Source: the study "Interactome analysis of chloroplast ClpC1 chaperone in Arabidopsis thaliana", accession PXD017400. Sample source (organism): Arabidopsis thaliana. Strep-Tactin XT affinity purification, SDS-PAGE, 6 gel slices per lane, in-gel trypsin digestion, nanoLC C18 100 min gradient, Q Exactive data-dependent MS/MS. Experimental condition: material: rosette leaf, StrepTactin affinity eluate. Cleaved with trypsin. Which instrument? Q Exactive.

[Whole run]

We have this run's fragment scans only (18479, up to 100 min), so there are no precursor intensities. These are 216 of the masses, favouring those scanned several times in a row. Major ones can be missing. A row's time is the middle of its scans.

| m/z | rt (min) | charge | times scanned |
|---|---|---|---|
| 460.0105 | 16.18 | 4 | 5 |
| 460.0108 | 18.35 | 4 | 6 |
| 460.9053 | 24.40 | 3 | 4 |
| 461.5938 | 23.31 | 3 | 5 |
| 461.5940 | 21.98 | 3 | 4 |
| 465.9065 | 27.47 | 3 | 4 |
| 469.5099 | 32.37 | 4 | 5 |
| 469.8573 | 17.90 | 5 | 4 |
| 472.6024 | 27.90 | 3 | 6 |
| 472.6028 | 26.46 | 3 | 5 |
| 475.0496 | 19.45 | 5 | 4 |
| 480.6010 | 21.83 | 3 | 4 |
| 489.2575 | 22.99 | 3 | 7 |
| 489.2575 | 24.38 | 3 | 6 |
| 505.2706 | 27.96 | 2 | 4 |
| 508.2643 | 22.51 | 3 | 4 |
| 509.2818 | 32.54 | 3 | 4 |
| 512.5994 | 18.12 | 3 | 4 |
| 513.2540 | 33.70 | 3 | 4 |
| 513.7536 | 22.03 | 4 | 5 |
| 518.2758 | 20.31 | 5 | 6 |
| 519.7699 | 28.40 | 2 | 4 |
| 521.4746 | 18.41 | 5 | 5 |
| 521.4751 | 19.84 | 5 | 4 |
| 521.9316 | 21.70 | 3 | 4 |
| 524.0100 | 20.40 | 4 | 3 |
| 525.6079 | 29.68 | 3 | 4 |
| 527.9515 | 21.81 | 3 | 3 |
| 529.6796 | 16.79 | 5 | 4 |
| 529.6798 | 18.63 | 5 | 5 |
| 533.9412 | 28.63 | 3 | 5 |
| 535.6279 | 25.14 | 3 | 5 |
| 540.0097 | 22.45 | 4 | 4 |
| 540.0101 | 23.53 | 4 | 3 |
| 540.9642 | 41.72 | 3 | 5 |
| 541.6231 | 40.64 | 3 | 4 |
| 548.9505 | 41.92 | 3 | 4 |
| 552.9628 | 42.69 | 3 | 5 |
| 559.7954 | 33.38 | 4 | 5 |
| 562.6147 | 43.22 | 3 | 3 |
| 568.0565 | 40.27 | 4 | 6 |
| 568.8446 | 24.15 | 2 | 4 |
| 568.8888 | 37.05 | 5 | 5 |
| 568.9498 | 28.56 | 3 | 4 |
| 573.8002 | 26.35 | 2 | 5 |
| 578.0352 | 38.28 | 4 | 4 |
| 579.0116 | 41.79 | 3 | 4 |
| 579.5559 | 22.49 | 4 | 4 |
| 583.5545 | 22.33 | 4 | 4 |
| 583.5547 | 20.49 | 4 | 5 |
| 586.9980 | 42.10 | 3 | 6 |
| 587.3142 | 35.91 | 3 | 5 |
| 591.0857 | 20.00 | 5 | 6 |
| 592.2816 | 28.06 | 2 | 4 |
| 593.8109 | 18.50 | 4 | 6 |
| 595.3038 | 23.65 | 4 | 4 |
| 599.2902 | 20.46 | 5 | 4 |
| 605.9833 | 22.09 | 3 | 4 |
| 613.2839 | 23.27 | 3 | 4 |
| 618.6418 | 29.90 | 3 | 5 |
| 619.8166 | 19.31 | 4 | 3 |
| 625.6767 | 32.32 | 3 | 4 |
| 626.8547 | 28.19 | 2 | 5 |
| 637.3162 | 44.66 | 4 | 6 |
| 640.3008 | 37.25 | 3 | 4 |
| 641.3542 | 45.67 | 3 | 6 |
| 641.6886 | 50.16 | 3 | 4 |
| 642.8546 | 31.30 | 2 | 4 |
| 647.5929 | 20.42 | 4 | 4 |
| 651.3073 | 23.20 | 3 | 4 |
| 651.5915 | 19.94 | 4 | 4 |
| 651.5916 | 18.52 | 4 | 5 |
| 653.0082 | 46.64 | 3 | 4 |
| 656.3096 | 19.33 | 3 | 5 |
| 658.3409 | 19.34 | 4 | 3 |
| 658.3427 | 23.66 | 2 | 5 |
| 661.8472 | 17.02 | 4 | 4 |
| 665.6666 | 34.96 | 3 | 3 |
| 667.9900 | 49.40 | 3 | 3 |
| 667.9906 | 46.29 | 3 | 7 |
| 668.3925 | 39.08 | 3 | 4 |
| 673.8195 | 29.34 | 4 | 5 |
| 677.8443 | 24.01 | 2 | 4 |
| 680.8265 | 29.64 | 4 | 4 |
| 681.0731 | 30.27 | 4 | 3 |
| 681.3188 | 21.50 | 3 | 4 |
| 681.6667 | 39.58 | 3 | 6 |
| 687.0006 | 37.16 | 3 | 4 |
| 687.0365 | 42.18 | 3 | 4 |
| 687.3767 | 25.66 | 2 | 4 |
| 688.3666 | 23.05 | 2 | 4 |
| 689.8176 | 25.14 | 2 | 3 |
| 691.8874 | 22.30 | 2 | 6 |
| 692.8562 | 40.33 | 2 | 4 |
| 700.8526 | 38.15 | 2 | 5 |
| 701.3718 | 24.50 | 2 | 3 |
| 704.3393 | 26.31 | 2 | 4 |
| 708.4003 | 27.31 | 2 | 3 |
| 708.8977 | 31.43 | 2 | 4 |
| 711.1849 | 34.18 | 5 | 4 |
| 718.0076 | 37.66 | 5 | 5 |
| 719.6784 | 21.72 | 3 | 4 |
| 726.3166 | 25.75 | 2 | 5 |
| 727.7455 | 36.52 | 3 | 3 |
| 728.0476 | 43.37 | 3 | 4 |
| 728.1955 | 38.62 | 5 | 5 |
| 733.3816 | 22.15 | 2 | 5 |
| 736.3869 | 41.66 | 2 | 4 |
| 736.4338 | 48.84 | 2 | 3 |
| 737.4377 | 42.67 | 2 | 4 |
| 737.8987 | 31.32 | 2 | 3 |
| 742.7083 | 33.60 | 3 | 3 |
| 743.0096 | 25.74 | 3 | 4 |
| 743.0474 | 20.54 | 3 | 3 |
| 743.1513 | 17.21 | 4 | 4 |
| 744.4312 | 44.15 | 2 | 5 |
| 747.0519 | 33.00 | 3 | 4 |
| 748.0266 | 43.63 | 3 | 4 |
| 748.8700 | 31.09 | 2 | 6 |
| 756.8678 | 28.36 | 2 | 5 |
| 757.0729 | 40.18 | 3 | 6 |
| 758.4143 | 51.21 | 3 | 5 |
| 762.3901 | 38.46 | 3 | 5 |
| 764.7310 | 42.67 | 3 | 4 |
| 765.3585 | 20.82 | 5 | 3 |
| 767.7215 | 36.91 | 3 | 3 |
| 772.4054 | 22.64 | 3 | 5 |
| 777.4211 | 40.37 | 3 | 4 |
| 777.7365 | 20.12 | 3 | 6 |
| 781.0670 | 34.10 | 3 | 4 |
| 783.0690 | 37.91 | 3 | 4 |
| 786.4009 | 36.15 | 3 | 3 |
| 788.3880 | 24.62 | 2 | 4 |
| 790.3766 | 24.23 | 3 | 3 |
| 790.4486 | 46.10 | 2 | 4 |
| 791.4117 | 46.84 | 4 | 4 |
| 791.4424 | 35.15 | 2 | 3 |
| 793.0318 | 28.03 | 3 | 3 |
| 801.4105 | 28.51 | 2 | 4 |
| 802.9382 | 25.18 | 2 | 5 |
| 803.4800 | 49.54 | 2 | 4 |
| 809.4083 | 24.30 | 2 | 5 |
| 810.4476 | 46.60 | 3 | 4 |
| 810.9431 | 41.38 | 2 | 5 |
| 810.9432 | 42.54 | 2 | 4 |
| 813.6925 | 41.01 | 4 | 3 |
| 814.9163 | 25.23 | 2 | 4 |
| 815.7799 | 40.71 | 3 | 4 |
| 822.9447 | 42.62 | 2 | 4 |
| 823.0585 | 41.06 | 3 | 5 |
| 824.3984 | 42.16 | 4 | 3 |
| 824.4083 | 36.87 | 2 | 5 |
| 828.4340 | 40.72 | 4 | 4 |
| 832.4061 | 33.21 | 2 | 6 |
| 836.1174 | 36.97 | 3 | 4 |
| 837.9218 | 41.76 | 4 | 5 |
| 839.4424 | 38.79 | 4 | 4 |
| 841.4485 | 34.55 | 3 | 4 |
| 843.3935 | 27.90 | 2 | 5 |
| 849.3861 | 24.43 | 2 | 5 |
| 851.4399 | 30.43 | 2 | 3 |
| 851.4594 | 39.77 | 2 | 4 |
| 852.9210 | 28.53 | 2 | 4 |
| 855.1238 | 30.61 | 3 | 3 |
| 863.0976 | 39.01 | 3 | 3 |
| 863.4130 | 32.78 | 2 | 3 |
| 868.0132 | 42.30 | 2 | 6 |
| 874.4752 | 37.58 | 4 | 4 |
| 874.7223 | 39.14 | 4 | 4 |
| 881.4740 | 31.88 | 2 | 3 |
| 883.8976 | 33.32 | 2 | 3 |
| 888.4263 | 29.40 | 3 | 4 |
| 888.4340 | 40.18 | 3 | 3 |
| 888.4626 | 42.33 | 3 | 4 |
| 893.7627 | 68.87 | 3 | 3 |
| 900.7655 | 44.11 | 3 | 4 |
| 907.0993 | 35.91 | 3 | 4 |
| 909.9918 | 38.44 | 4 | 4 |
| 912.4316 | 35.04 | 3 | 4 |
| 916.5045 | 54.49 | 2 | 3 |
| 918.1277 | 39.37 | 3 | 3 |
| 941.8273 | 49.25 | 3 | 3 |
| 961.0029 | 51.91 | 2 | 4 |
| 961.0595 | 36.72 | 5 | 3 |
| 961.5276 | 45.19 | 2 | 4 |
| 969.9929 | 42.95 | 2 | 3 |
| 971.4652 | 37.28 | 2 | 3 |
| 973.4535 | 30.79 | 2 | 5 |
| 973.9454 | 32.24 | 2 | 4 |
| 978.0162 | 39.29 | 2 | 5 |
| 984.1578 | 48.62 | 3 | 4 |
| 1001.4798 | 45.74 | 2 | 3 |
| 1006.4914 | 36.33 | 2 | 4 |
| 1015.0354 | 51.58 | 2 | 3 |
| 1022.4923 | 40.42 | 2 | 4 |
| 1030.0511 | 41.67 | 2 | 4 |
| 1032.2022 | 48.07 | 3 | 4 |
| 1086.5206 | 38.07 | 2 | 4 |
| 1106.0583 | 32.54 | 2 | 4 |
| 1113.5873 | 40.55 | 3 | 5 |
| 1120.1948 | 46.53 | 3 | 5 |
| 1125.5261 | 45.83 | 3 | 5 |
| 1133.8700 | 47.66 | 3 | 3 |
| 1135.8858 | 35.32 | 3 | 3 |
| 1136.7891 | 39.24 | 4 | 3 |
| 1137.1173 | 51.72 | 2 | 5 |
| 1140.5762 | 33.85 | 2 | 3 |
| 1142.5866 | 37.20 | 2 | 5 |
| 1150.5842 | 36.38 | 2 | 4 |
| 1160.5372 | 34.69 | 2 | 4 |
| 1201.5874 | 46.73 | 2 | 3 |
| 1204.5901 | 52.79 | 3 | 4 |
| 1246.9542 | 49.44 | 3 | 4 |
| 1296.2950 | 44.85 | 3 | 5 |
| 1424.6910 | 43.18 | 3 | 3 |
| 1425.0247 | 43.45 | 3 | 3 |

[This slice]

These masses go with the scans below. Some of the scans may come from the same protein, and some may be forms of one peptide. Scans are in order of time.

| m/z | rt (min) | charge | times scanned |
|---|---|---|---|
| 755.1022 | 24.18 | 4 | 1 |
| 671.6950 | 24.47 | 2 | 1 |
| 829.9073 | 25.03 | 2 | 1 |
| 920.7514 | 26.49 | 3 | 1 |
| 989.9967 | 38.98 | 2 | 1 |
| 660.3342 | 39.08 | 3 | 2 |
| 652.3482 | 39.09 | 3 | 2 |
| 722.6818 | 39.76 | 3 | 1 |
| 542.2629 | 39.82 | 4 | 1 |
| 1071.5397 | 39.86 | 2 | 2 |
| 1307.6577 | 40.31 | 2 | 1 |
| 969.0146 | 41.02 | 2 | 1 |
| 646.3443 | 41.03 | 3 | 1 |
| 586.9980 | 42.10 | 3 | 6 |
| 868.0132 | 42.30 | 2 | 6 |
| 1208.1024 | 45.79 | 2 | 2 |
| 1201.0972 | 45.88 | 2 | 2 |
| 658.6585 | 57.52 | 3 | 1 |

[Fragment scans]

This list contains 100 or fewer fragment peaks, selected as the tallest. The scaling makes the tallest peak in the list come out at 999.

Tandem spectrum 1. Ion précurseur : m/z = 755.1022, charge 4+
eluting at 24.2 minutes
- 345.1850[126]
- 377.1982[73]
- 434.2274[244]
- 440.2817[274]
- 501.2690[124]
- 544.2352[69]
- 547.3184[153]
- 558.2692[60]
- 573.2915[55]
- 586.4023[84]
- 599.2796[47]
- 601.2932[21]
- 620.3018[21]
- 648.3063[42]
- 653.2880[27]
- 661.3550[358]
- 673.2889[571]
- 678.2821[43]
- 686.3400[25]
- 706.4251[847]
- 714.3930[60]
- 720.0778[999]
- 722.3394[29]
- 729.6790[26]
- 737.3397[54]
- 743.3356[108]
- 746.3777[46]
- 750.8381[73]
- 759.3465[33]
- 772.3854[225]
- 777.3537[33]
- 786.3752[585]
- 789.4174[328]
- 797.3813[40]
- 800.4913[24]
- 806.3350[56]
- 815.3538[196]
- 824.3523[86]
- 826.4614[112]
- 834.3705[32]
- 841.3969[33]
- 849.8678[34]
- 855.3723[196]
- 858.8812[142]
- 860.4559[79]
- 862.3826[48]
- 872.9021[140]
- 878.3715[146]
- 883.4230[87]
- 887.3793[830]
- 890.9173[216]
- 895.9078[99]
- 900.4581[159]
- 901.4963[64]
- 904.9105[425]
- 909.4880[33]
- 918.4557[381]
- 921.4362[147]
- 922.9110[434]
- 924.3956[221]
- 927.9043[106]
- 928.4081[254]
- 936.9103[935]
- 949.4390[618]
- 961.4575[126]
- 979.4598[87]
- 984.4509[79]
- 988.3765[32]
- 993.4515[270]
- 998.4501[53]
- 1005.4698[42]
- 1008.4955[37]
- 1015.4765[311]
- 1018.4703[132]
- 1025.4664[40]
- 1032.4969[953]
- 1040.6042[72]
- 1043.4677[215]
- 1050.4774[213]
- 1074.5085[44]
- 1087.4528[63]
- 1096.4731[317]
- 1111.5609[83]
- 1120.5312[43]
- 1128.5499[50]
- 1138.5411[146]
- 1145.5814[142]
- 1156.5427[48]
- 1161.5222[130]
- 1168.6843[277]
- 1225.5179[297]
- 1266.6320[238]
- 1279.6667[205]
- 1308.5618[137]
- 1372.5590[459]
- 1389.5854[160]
Interpretation: TREGNDLYM(ox)EM(ox)KESGVINEQNLAESK
Confidence in the match: 50%
Competing matches: TREGNDLYM(ox)EM(ox)KESGVINEQNIAESK [50%]
These differ only by I and L, which have the same mass.
Source protein: ATP synthase subunit beta, chloroplastic (atpB, P19366)
Explained peaks, assuming the first:
- 1032.4969: y9
- 936.9103: b16²⁺
- 887.3793: b15²⁺
- 949.4390: b8
- 786.3752: b7
- 673.2889: b6
- 1372.5590: b11
- 918.4557: y8
- 661.3550: y6
- 789.4174: y7
- 1096.4731: b9
- 1015.4765: y9-NH3
- 1225.5179: b10
- 993.4515: b17²⁺
- 928.4081: b16-NH3²⁺
- 434.2274: y4
- 772.3854: y7-NH3
- 1050.4774: b18²⁺
- 815.3538: b13²⁺
- 900.4581: y8-H2O
- 547.3184: y5
- 878.3715: b15-H2O²⁺
- 1145.5814: y10
- 1308.5618: b11-CH4SO
- 1161.5222: b10-CH4SO
- 961.4575: y17²⁺
- 927.9043: b16-H2O²⁺
- 824.3523: b21³⁺
- 984.4509: b17-H2O²⁺
- 750.8381: b12²⁺
- 558.2692: b5
- 806.3350: b13-H2O²⁺
- 573.2915: y10²⁺
- 1128.5499: y10-NH3
- 849.8678: b14-H2O²⁺
- 686.3400: y13-NH3²⁺

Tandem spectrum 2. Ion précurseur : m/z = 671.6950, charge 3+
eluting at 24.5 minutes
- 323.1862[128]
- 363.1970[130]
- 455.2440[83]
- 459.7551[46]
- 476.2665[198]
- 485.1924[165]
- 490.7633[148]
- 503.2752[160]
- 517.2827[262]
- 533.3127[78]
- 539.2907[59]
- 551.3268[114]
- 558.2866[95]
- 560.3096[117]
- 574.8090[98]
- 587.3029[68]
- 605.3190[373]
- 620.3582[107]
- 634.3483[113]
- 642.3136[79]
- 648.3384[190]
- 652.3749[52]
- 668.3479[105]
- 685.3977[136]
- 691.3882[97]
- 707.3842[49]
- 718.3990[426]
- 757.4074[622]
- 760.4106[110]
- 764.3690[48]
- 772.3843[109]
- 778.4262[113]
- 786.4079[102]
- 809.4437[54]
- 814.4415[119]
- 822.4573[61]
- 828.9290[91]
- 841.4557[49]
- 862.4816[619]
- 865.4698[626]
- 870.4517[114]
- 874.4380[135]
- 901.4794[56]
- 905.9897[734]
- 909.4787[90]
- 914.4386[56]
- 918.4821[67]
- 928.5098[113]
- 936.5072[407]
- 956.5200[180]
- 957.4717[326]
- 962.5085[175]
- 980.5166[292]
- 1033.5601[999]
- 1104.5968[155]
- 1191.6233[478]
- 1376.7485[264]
Interpretation: TTSPIHK(cam)SAPAFIELDTK
Confidence in the match: 85%
Competing matches: none in contention
Source protein: ATP synthase subunit beta, chloroplastic (atpB, P19366)
Explained peaks:
- 1033.5601: y9
- 905.9897: y16²⁺
- 865.4698: y7
- 757.4074: y13²⁺
- 862.4816: y15²⁺
- 1191.6233: y11
- 718.3990: y6
- 936.5072: y8
- 605.3190: y5
- 980.5166: b9
- 1376.7485: y12
- 517.2827: y9²⁺
- 476.2665: y4
- 648.3384: b12²⁺
- 956.5200: y17²⁺
- 962.5085: b9-H2O
- 1104.5968: y10
- 490.7633: b9²⁺
- 323.1862: internal-HK(cam)
- 760.4106: b14-H2O²⁺
- 620.3582: internal-PIHK(cam)S
- 574.8090: b11²⁺
- 691.3882: internal-PIHK(cam)SA
- 909.4787: b8
- 455.2440: b8²⁺
- 587.3029: y5-H2O
- 822.4573: b7
- 539.2907: b10²⁺
- 459.7551: y8-H2O²⁺

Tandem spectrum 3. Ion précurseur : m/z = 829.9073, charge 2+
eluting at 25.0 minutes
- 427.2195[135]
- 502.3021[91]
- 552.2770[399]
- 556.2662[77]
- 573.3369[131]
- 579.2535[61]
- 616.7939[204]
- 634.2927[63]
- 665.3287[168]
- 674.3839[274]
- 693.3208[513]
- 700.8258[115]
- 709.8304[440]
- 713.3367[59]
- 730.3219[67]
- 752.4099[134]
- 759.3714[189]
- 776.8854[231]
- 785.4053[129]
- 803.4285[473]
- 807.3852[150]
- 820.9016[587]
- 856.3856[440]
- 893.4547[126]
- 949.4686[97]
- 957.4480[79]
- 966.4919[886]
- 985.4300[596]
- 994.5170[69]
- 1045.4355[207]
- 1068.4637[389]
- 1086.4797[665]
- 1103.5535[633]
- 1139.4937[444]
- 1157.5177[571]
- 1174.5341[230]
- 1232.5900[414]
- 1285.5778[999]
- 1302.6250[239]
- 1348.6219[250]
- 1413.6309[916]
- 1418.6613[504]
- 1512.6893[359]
Interpretation: (fo)-IVGEEHYETAQQVK
Confidence in the match: 90%
Competing matches: none in contention
Source protein: ATP synthase subunit beta, chloroplastic (atpB, P19366)
Explained peaks:
- 1285.5778: b11
- 1413.6309: b12
- 966.4919: y8
- 1086.4797: b9
- 1103.5535: y9
- 985.4300: b8
- 820.9016: precursor-H2O²⁺
- 1157.5177: b10
- 693.3208: b6
- 1418.6613: y12
- 803.4285: y7
- 1139.4937: b10-H2O
- 709.8304: y12²⁺
- 856.3856: b7
- 1232.5900: y10
- 552.2770: y9²⁺
- 1068.4637: b9-H2O
- 1512.6893: b13
- 674.3839: y6
- 616.7939: y10²⁺
- 759.3714: y13²⁺
- 665.3287: a6
- 427.2195: b4
- 573.3369: y5
- 785.4053: y7-H2O
- 700.8258: y12-H2O²⁺
- 949.4686: y8-NH3
- 502.3021: y4
- 556.2662: b5
- 634.2927: b11-H2O²⁺
- 579.2535: b10²⁺

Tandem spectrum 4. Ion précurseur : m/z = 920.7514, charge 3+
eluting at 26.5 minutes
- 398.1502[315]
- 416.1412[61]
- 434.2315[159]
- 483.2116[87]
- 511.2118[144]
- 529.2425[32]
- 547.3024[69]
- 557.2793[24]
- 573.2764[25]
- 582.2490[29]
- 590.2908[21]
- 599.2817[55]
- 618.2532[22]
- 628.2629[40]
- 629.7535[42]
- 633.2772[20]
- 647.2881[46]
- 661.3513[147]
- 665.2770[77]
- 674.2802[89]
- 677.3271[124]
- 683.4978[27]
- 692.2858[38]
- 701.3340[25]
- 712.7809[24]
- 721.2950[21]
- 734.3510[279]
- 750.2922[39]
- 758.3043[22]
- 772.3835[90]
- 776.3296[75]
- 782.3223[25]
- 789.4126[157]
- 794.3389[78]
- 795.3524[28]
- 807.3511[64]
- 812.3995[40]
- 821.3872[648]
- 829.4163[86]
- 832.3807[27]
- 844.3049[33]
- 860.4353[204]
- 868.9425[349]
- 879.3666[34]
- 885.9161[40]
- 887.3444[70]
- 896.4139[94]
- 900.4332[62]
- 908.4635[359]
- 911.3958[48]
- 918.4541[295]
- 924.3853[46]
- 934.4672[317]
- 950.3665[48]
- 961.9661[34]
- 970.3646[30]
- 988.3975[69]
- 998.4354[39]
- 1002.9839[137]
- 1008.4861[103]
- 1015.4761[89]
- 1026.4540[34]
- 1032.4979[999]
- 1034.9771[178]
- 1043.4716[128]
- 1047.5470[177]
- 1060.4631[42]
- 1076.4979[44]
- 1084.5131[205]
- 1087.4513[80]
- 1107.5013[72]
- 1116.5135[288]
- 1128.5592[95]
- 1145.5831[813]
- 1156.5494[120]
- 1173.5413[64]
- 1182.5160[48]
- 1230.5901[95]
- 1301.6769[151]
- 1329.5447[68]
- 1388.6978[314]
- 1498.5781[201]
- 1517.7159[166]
Interpretation: EGNDLYM(ox)EM(ox)KESGVINEQNLAESK
Confidence in the match: 50%
Competing matches: EGNDLYM(ox)EM(ox)KESGVINEQNIAESK [50%]
These differ only by I and L, which have the same mass.
Source protein: ATP synthase subunit beta, chloroplastic (atpB, P19366)
Explained peaks, assuming the first:
- 1032.4979: y9
- 1145.5831: y10
- 1388.6978: y13
- 918.4541: y8
- 1116.5135: y19²⁺
- 1084.5131: y19-CH4SO²⁺
- 1498.5781: b13-H2O
- 1034.9771: y18²⁺
- 1517.7159: y14
- 434.2315: y4
- 789.4126: y7
- 1301.6769: y12
- 661.3513: y6
- 511.2118: b5-H2O
- 1002.9839: y18-CH4SO²⁺
- 1230.5901: y21²⁺
- 1128.5592: y10-NH3
- 772.3835: y7-NH3
- 674.2802: b6-H2O
- 1015.4761: y9-NH3
- 1107.5013: y19-H2O²⁺
- 547.3024: y5
- 900.4332: y8-H2O
- 416.1412: b4
- 950.3665: b8-H2O
- 750.2922: b13-NH3²⁺
- 692.2858: b6
- 1026.4540: y18-NH3²⁺
- 721.2950: b12-H2O²⁺

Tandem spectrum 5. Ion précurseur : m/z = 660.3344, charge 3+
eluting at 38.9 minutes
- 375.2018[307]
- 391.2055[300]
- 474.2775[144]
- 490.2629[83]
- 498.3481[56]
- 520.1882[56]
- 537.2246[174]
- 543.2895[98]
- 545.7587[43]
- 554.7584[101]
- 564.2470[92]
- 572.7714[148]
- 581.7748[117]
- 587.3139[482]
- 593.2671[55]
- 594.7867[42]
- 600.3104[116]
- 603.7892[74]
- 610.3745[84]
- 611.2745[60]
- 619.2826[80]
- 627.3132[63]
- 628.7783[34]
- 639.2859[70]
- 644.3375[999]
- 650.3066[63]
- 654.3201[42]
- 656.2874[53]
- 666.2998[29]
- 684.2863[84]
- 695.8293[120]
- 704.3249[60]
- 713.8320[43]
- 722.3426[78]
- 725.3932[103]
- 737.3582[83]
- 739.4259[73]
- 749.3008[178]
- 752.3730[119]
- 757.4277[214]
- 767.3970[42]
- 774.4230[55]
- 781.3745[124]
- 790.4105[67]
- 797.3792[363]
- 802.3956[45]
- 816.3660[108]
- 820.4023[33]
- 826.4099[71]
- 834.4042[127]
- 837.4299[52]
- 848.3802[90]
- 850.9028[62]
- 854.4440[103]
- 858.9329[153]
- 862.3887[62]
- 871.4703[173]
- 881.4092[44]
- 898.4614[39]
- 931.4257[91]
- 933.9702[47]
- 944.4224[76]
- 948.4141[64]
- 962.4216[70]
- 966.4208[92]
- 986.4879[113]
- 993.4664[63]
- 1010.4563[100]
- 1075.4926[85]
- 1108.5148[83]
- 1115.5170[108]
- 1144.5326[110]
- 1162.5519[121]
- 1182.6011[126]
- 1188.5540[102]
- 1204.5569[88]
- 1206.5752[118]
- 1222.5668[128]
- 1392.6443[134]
Interpretation: IFNVLGEPVDNLGPVDTR with an aluminium ion in place of three protons (+23.958 Da); the site is not settled
Confidence in the match: 90%
Competing matches: none in contention
Source protein: ATP synthase subunit beta, chloroplastic (atpB, P19366)
Explained peaks:
- 644.3375: y6
- 587.3139: y5
- 797.3792: b7
- 375.2018: b3
- 757.4277: y7
- 871.4703: y8
- 474.2775: b4
- 1392.6443: y13
- 1222.5668: b11
- 1182.6011: y11
- 986.4879: y9
- 854.4440: y8-NH3
- 543.2895: y10²⁺
- 1204.5569: b11-H2O
- 1108.5148: b10
- 490.2629: y4
- 627.3132: y6-NH3
- 850.9028: y16-H2O²⁺
- 654.3201: precursor-H2O³⁺

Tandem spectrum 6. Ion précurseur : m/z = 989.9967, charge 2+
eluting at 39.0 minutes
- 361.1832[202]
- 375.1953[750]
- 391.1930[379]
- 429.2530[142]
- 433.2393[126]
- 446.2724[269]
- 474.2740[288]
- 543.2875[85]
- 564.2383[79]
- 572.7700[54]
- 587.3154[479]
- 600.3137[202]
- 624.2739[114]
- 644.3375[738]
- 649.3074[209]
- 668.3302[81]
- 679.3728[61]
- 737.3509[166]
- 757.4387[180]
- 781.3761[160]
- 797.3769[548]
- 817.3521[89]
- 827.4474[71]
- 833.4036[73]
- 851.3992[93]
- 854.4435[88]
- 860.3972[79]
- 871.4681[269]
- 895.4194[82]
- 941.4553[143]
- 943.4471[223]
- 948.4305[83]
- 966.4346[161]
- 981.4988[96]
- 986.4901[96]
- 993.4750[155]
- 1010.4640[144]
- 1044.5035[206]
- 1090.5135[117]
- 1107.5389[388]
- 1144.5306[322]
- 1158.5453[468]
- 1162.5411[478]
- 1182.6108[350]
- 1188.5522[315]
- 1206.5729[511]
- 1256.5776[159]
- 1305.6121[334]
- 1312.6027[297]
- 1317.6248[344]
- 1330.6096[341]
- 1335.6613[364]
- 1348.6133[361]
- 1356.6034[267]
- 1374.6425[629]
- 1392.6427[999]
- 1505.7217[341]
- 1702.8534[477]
Same neutral mass as scan 5, in a different charge state and at about the same time. The peaks in common include scan 5's b7, y5, y6, y8, y9, y10²⁺, y11 and y13.
Interpretation: IFNVLGEPVDNLGPVDTR + an aluminium ion in place of three protons (+23.958 Da) (site open)
Confidence in the match: 90%
Competing matches: none in contention
Source protein: ATP synthase subunit beta, chloroplastic (atpB, P19366)
Explained peaks:
- 1392.6427: y13
- 375.1953: b3
- 644.3375: y6
- 1374.6425: b13-H2O
- 797.3769: b7
- 587.3154: y5
- 391.1930: y3
- 1335.6613: b12
- 1182.6108: y11
- 1317.6248: b12-H2O
- 1505.7217: y14
- 474.2740: b4
- 871.4681: y8
- 1090.5135: b10-H2O
- 986.4901: y9
- 981.4988: precursor-NH3²⁺
- 851.3992: y16-NH3²⁺
- 854.4435: y8-NH3
- 543.2875: y10²⁺

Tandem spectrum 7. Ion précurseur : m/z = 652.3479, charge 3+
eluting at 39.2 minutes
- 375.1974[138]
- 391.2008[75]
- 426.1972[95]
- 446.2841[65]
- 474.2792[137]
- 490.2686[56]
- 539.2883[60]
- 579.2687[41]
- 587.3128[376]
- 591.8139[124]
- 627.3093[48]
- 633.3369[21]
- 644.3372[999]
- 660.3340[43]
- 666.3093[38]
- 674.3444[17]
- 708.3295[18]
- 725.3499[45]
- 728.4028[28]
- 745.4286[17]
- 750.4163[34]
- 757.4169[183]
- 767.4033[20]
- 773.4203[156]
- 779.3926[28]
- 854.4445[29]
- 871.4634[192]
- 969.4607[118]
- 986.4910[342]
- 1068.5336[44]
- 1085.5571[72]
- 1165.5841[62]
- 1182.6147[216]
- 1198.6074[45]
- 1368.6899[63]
Compared with scan 6, the neutral mass is about 23.96 Da lighter. Recurring here: that scan's b3, b4, y3, y5, y6, y8, y9 and y11. Moved by the same mass: that scan's b7 to 773.4203.
Interpretation: IFNVLGEPVDNLGPVDTR
Confidence in the match: 99%
Competing matches: none in contention
Source protein: ATP synthase subunit beta, chloroplastic (atpB, P19366)
Explained peaks:
- 644.3372: y6
- 587.3128: y5
- 986.4910: y9
- 1182.6147: y11
- 871.4634: y8
- 757.4169: y7
- 773.4203: b7
- 375.1974: b3
- 474.2792: b4
- 591.8139: y11²⁺
- 969.4607: y9-NH3
- 426.1972: internal-PVDN
- 391.2008: y3
- 1085.5571: y10
- 1368.6899: b13
- 1165.5841: y11-NH3
- 490.2686: y4
- 627.3093: y6-NH3
- 1198.6074: b11
- 1068.5336: y10-NH3
- 854.4445: y8-NH3
- 745.4286: a7

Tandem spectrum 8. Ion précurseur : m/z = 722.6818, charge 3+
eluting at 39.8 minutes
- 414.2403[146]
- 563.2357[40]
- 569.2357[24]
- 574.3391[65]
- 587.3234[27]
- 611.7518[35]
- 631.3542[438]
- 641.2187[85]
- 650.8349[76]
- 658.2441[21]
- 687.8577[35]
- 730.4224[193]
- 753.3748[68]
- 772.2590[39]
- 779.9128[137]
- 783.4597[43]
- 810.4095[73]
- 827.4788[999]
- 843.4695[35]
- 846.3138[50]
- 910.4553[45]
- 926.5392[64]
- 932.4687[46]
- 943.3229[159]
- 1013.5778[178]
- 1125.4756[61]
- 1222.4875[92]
Interpretation: GMDVVDMGNPLSVPVGGATLGR + an aluminium ion in place of three protons (+23.958 Da) (site open)
Confidence in the match: 40%
Competing matches: none in contention
Source protein: ATP synthase subunit beta, chloroplastic (atpB, P19366), if the peptide is right
Explained peaks:
- 827.4788: y9
- 631.3542: y7
- 730.4224: y8
- 1013.5778: y11
- 943.3229: b9
- 414.2403: y9²⁺
- 1222.4875: b12-H2O
- 641.2187: b6
- 574.3391: y6
- 926.5392: y10
- 772.2590: b7

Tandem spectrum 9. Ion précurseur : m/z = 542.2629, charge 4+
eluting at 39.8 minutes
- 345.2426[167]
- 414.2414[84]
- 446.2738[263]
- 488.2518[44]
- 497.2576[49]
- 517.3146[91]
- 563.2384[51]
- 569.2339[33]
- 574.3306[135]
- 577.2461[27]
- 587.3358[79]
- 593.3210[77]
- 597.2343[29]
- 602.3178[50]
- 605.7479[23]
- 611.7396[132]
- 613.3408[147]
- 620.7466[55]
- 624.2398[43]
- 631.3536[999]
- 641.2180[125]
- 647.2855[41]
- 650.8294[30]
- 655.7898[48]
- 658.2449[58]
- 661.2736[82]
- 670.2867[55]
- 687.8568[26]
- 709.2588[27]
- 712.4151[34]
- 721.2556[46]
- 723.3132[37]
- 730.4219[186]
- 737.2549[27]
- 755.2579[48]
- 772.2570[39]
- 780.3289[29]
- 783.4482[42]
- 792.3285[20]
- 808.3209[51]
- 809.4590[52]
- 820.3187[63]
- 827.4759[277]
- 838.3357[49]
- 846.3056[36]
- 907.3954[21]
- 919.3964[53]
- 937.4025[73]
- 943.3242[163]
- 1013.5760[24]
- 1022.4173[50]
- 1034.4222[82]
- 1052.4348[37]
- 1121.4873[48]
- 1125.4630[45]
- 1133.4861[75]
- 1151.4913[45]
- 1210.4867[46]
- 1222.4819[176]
Interpretation: GMDVVDMGNPLSVPVGGATLGR with an aluminium ion in place of three protons (+23.958 Da); the site is not settled
Confidence in the match: 40%
Competing matches: none in contention
Source protein: ATP synthase subunit beta, chloroplastic (atpB, P19366), if the peptide is right
Explained peaks:
- 631.3536: y7
- 827.4759: y9
- 446.2738: y4
- 730.4219: y8
- 1222.4819: b12-H2O
- 943.3242: b9
- 613.3408: y7-H2O
- 574.3306: y6
- 641.2180: b6
- 517.3146: y5
- 414.2414: y9²⁺
- 809.4590: y9-H2O
- 772.2570: b7
- 712.4151: y8-H2O
- 1013.5760: y11

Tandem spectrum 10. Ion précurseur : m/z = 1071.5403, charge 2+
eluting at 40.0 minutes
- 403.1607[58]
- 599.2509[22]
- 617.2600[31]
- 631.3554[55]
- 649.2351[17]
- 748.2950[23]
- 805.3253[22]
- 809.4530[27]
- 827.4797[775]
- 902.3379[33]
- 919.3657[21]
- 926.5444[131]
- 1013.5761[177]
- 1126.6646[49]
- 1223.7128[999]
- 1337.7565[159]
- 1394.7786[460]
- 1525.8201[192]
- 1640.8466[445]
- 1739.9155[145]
Interpretation: GMDVVDMGNPLSVPVGGATLGR
Confidence in the match: 99%
Competing matches: none in contention
Source protein: ATP synthase subunit beta, chloroplastic (atpB, P19366)
Explained peaks:
- 1223.7128: y13
- 827.4797: y9
- 1394.7786: y15
- 1640.8466: y17
- 1525.8201: y16
- 1013.5761: y11
- 1337.7565: y14
- 1739.9155: y18
- 926.5444: y10
- 631.3554: y7
- 1126.6646: y12
- 902.3379: b9-NH3
- 617.2600: b6
- 748.2950: b7
- 599.2509: b6-H2O
- 805.3253: b8
- 919.3657: b9

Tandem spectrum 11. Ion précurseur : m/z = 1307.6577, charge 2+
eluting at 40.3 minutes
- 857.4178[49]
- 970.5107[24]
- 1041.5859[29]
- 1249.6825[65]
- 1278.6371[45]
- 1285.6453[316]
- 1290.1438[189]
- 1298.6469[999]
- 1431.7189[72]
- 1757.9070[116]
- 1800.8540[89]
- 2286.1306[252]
Interpretation: GRDTLGQEINVTC(cam)EVQQLLGNNR
Confidence in the match: 90%
Competing matches: none in contention
Source protein: ATP synthase subunit beta, chloroplastic (atpB, P19366)
Explained peaks:
- 1298.6469: precursor-H2O²⁺
- 2286.1306: y20
- 1757.9070: y15
- 1800.8540: b16
- 1431.7189: y12
- 857.4178: b8
- 1041.5859: y9
- 970.5107: b9

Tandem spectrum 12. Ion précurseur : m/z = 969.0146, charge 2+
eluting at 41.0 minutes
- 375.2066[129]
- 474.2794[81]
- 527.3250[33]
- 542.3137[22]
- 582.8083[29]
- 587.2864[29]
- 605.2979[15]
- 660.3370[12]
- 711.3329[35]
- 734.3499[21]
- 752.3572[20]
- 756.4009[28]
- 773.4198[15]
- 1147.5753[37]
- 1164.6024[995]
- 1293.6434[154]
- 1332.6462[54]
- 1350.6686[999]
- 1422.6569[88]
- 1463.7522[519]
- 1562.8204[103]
Interpretation: IFNVLGEPVDNLGPVD(-h2o)TR
Confidence in the match: 15%
Competing matches: IFNVLGEPVD(-h2o)NLGPVDTR [15%]; IFNVLGEPVDNLGPVDT(-h2o)R [5%]
The site of the modification is ambiguous.
Source protein: ATP synthase subunit beta, chloroplastic (atpB, P19366), if the peptide is right
Explained peaks, assuming the first:
- 1350.6686: y13
- 1164.6024: y11
- 1463.7522: y14
- 1293.6434: y12
- 375.2066: b3
- 1562.8204: y15
- 1332.6462: y13-H2O
- 1147.5753: y11-NH3
- 582.8083: y11²⁺
- 756.4009: b7-NH3
- 773.4198: b7

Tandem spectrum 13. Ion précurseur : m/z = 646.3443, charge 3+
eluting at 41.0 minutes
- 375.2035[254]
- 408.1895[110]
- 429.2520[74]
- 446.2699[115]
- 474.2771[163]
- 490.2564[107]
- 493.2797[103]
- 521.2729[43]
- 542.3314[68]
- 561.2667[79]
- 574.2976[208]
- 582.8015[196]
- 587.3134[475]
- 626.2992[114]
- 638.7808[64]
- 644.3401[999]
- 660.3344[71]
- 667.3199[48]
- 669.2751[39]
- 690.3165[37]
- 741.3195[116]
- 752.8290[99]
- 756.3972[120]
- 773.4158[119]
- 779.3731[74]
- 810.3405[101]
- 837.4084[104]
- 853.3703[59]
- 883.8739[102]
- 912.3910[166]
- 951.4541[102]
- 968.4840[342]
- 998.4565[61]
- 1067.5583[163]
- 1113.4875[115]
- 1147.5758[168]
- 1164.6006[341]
Interpretation: IFNVLGEPVD(-h2o)NLGPVDTR
Confidence in the match: 40%
Competing matches: none in contention
Source protein: ATP synthase subunit beta, chloroplastic (atpB, P19366), if the peptide is right
Explained peaks:
- 644.3401: y6
- 587.3134: y5
- 968.4840: y9
- 1164.6006: y11
- 375.2035: b3
- 574.2976: y11-NH3²⁺
- 582.8015: y11²⁺
- 1147.5758: y11-NH3
- 474.2771: b4
- 1067.5583: y10
- 756.3972: b7-NH3
- 773.4158: b7
- 408.1895: internal-PVD(-h2o)N
- 490.2564: y4
- 951.4541: y9-NH3
- 667.3199: y13-NH3²⁺
- 521.2729: internal-PVD(-h2o)NL

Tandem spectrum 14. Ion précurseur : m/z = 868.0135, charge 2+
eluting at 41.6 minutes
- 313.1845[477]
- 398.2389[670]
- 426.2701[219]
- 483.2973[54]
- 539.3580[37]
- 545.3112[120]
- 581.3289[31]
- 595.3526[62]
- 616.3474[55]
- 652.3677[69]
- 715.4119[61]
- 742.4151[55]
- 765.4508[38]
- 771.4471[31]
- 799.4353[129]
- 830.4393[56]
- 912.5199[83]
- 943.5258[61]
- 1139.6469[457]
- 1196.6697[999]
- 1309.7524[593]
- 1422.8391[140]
Interpretation: IAQIIGPVLDVAFPPGK
Confidence in the match: 99%
Competing matches: none in contention
Source protein: ATP synthase subunit beta, chloroplastic (atpB, P19366)
Explained peaks:
- 1196.6697: y12
- 398.2389: y4
- 1309.7524: y13
- 313.1845: b3
- 1139.6469: y11
- 426.2701: b4
- 1422.8391: y14
- 545.3112: y5
- 943.5258: y9
- 715.4119: y7
- 830.4393: y8
- 616.3474: y6
- 539.3580: b5

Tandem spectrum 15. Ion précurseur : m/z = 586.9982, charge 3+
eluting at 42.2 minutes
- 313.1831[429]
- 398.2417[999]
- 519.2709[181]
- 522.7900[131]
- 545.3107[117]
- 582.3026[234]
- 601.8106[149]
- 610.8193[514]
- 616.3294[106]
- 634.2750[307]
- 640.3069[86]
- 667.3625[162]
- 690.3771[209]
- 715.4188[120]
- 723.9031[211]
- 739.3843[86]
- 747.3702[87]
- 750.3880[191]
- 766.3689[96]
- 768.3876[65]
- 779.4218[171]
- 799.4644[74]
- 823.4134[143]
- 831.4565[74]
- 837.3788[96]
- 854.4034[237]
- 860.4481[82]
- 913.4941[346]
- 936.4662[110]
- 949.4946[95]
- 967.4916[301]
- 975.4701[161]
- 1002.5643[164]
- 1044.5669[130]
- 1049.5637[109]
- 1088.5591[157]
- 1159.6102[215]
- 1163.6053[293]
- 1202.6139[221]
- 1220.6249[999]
Compared with scan 14, this peptide measures about 23.96 Da heavier. Recurring here: scan 14's b3, y4, y5 and y7. Moved by the same mass: scan 14's y8 to 854.4034, y9 to 967.4916, y11 to 1163.6053, y12 to 1220.6249.
Interpretation: IAQIIGPVLDVAFPPGK, carrying an aluminium ion in place of three protons (+23.958 Da) at an undetermined site
Confidence in the match: 90%
Competing matches: none in contention
Source protein: ATP synthase subunit beta, chloroplastic (atpB, P19366)
Explained peaks:
- 398.2417: y4
- 1220.6249: y12
- 610.8193: y12²⁺
- 313.1831: b3
- 967.4916: y9
- 1163.6053: y11
- 854.4034: y8
- 582.3026: y11²⁺
- 1202.6139: y12-H2O
- 723.9031: y14²⁺
- 779.4218: y15-NH3²⁺
- 667.3625: y13²⁺
- 601.8106: y12-H2O²⁺
- 1044.5669: b10
- 715.4188: y7
- 545.3107: y5
- 837.3788: y8-NH3

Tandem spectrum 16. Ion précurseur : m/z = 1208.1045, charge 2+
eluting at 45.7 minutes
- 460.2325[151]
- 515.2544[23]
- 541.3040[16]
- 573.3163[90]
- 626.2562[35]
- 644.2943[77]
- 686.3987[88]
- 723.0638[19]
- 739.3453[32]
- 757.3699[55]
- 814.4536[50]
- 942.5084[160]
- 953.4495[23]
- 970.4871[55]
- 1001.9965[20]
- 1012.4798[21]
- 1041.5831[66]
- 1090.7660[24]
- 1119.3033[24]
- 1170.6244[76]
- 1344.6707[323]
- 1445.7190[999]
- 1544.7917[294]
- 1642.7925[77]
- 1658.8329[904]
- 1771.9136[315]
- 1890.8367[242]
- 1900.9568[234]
Interpretation: DTLGQEINVTC(pam)EVQQLLGNNR
Confidence in the match: 90%
Competing matches: none in contention
Source protein: ATP synthase subunit beta, chloroplastic (atpB, P19366)
Explained peaks:
- 1445.7190: y12
- 1658.8329: y14
- 1344.6707: y11
- 1771.9136: y15
- 1544.7917: y13
- 1900.9568: y16
- 942.5084: y8
- 460.2325: y4
- 573.3163: y5
- 686.3987: y6
- 644.2943: b6
- 1170.6244: y10
- 1041.5831: y9
- 757.3699: b7
- 970.4871: b9
- 814.4536: y7
- 515.2544: b5
- 953.4495: b9-NH3

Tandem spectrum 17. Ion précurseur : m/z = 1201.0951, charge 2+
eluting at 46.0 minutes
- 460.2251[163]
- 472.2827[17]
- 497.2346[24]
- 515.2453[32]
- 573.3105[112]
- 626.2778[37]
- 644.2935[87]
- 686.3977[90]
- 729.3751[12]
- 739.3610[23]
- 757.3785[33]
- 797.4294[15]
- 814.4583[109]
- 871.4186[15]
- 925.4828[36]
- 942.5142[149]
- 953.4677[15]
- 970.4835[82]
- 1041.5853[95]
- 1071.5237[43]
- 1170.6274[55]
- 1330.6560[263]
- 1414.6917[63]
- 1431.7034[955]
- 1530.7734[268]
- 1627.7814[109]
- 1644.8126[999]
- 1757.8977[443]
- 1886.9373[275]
Compared with scan 16, the neutral mass is about 14.02 Da lighter. Recurring here: that scan's b9, y4, y5, y6, y7, y8, y9 and y10. Shifted by that mass: that scan's y11 to 1330.6560, y12 to 1431.7034, y13 to 1530.7734, y14 to 1644.8126, y15 to 1757.8977.
Interpretation: DTLGQEINVTC(cam)EVQQLLGNNR
Confidence in the match: 99%
Competing matches: none in contention
Source protein: ATP synthase subunit beta, chloroplastic (atpB, P19366)
Explained peaks:
- 1644.8126: y14
- 1431.7034: y12
- 1757.8977: y15
- 1886.9373: y16
- 1530.7734: y13
- 1330.6560: y11
- 460.2251: y4
- 942.5142: y8
- 573.3105: y5
- 814.4583: y7
- 1627.7814: y14-NH3
- 1041.5853: y9
- 686.3977: y6
- 644.2935: b6
- 970.4835: b9
- 1414.6917: y12-NH3
- 1170.6274: y10
- 1071.5237: b10
- 626.2778: b6-H2O
- 925.4828: y8-NH3
- 757.3785: b7
- 515.2453: b5
- 497.2346: b5-H2O
- 739.3610: b7-H2O
- 953.4677: b9-NH3
- 871.4186: b8
- 797.4294: y7-NH3
- 729.3751: a7

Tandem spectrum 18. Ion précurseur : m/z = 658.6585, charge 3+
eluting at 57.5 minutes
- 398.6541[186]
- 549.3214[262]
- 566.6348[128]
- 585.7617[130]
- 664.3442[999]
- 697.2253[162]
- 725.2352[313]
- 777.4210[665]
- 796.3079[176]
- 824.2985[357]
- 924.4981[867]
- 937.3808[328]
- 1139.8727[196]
Interpretation: DVNEQDVLLFIDNIFR and an aluminium ion in place of three protons (+23.958 Da), position not fixed by the fragments
Confidence in the match: 40%
Competing matches: none in contention
Source protein: ATP synthase subunit beta, chloroplastic (atpB, P19366), if the peptide is right
Explained peaks:
- 664.3442: y5
- 924.4981: y7
- 777.4210: y6
- 824.2985: b7
- 937.3808: b8
- 725.2352: b6
- 549.3214: y4
- 796.3079: a7

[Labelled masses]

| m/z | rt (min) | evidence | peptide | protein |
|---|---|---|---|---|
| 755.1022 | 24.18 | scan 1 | TREGNDLYM(ox)EM(ox)KESGVINEQNLAESK (I or L uncertain) | atpB |
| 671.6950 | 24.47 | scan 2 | TTSPIHK(cam)SAPAFIELDTK | atpB |
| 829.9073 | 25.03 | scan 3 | (fo)-IVGEEHYETAQQVK | atpB |
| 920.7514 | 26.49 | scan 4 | EGNDLYM(ox)EM(ox)KESGVINEQNLAESK (I or L uncertain) | atpB |
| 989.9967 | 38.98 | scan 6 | IFNVLGEPVDNLGPVDTR and an aluminium ion in place of three protons (+23.958 Da), position not fixed by the fragments | atpB |
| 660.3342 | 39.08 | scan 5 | IFNVLGEPVDNLGPVDTR with an aluminium ion in place of three protons (+23.958 Da); the site is not settled | atpB |
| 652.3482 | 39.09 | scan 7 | IFNVLGEPVDNLGPVDTR | atpB |
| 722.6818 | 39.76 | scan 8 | GMDVVDMGNPLSVPVGGATLGR, carrying an aluminium ion in place of three protons (+23.958 Da) at an undetermined site (only a guess) | atpB, if the peptide is right |
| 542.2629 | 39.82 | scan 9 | GMDVVDMGNPLSVPVGGATLGR with an aluminium ion in place of three protons (+23.958 Da) (unlocalised) (only a guess) | atpB, if the peptide is right |
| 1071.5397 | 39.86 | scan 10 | GMDVVDMGNPLSVPVGGATLGR | atpB |
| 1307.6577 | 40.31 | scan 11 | GRDTLGQEINVTC(cam)EVQQLLGNNR | atpB |
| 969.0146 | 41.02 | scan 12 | IFNVLGEPVDNLGPVD(-h2o)TR (only a guess) | atpB, if the peptide is right |
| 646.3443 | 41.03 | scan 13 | IFNVLGEPVD(-h2o)NLGPVDTR (only a guess) | atpB, if the peptide is right |
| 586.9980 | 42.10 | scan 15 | IAQIIGPVLDVAFPPGK and an aluminium ion in place of three protons (+23.958 Da), position not fixed by the fragments | atpB |
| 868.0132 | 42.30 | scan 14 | IAQIIGPVLDVAFPPGK | atpB |
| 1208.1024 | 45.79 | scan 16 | DTLGQEINVTC(pam)EVQQLLGNNR | atpB |
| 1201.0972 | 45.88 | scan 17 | DTLGQEINVTC(cam)EVQQLLGNNR | atpB |
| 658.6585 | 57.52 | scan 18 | DVNEQDVLLFIDNIFR with an aluminium ion in place of three protons (+23.958 Da) (unlocalised) (only a guess) | atpB, if the peptide is right |

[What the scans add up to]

- Scans 1, 2, 3, 4, 5, 6, 7, 10, 11, 14, 15, 16 and 17: 9 peptides of ATP synthase subunit beta, chloroplastic (atpB, P19366). These scans cover residues 23-39, 51-73, 88-145, 206-231 and 379-392 of its 498 residues. Scans 8, 9, 12, 13 and 18 may belong here too.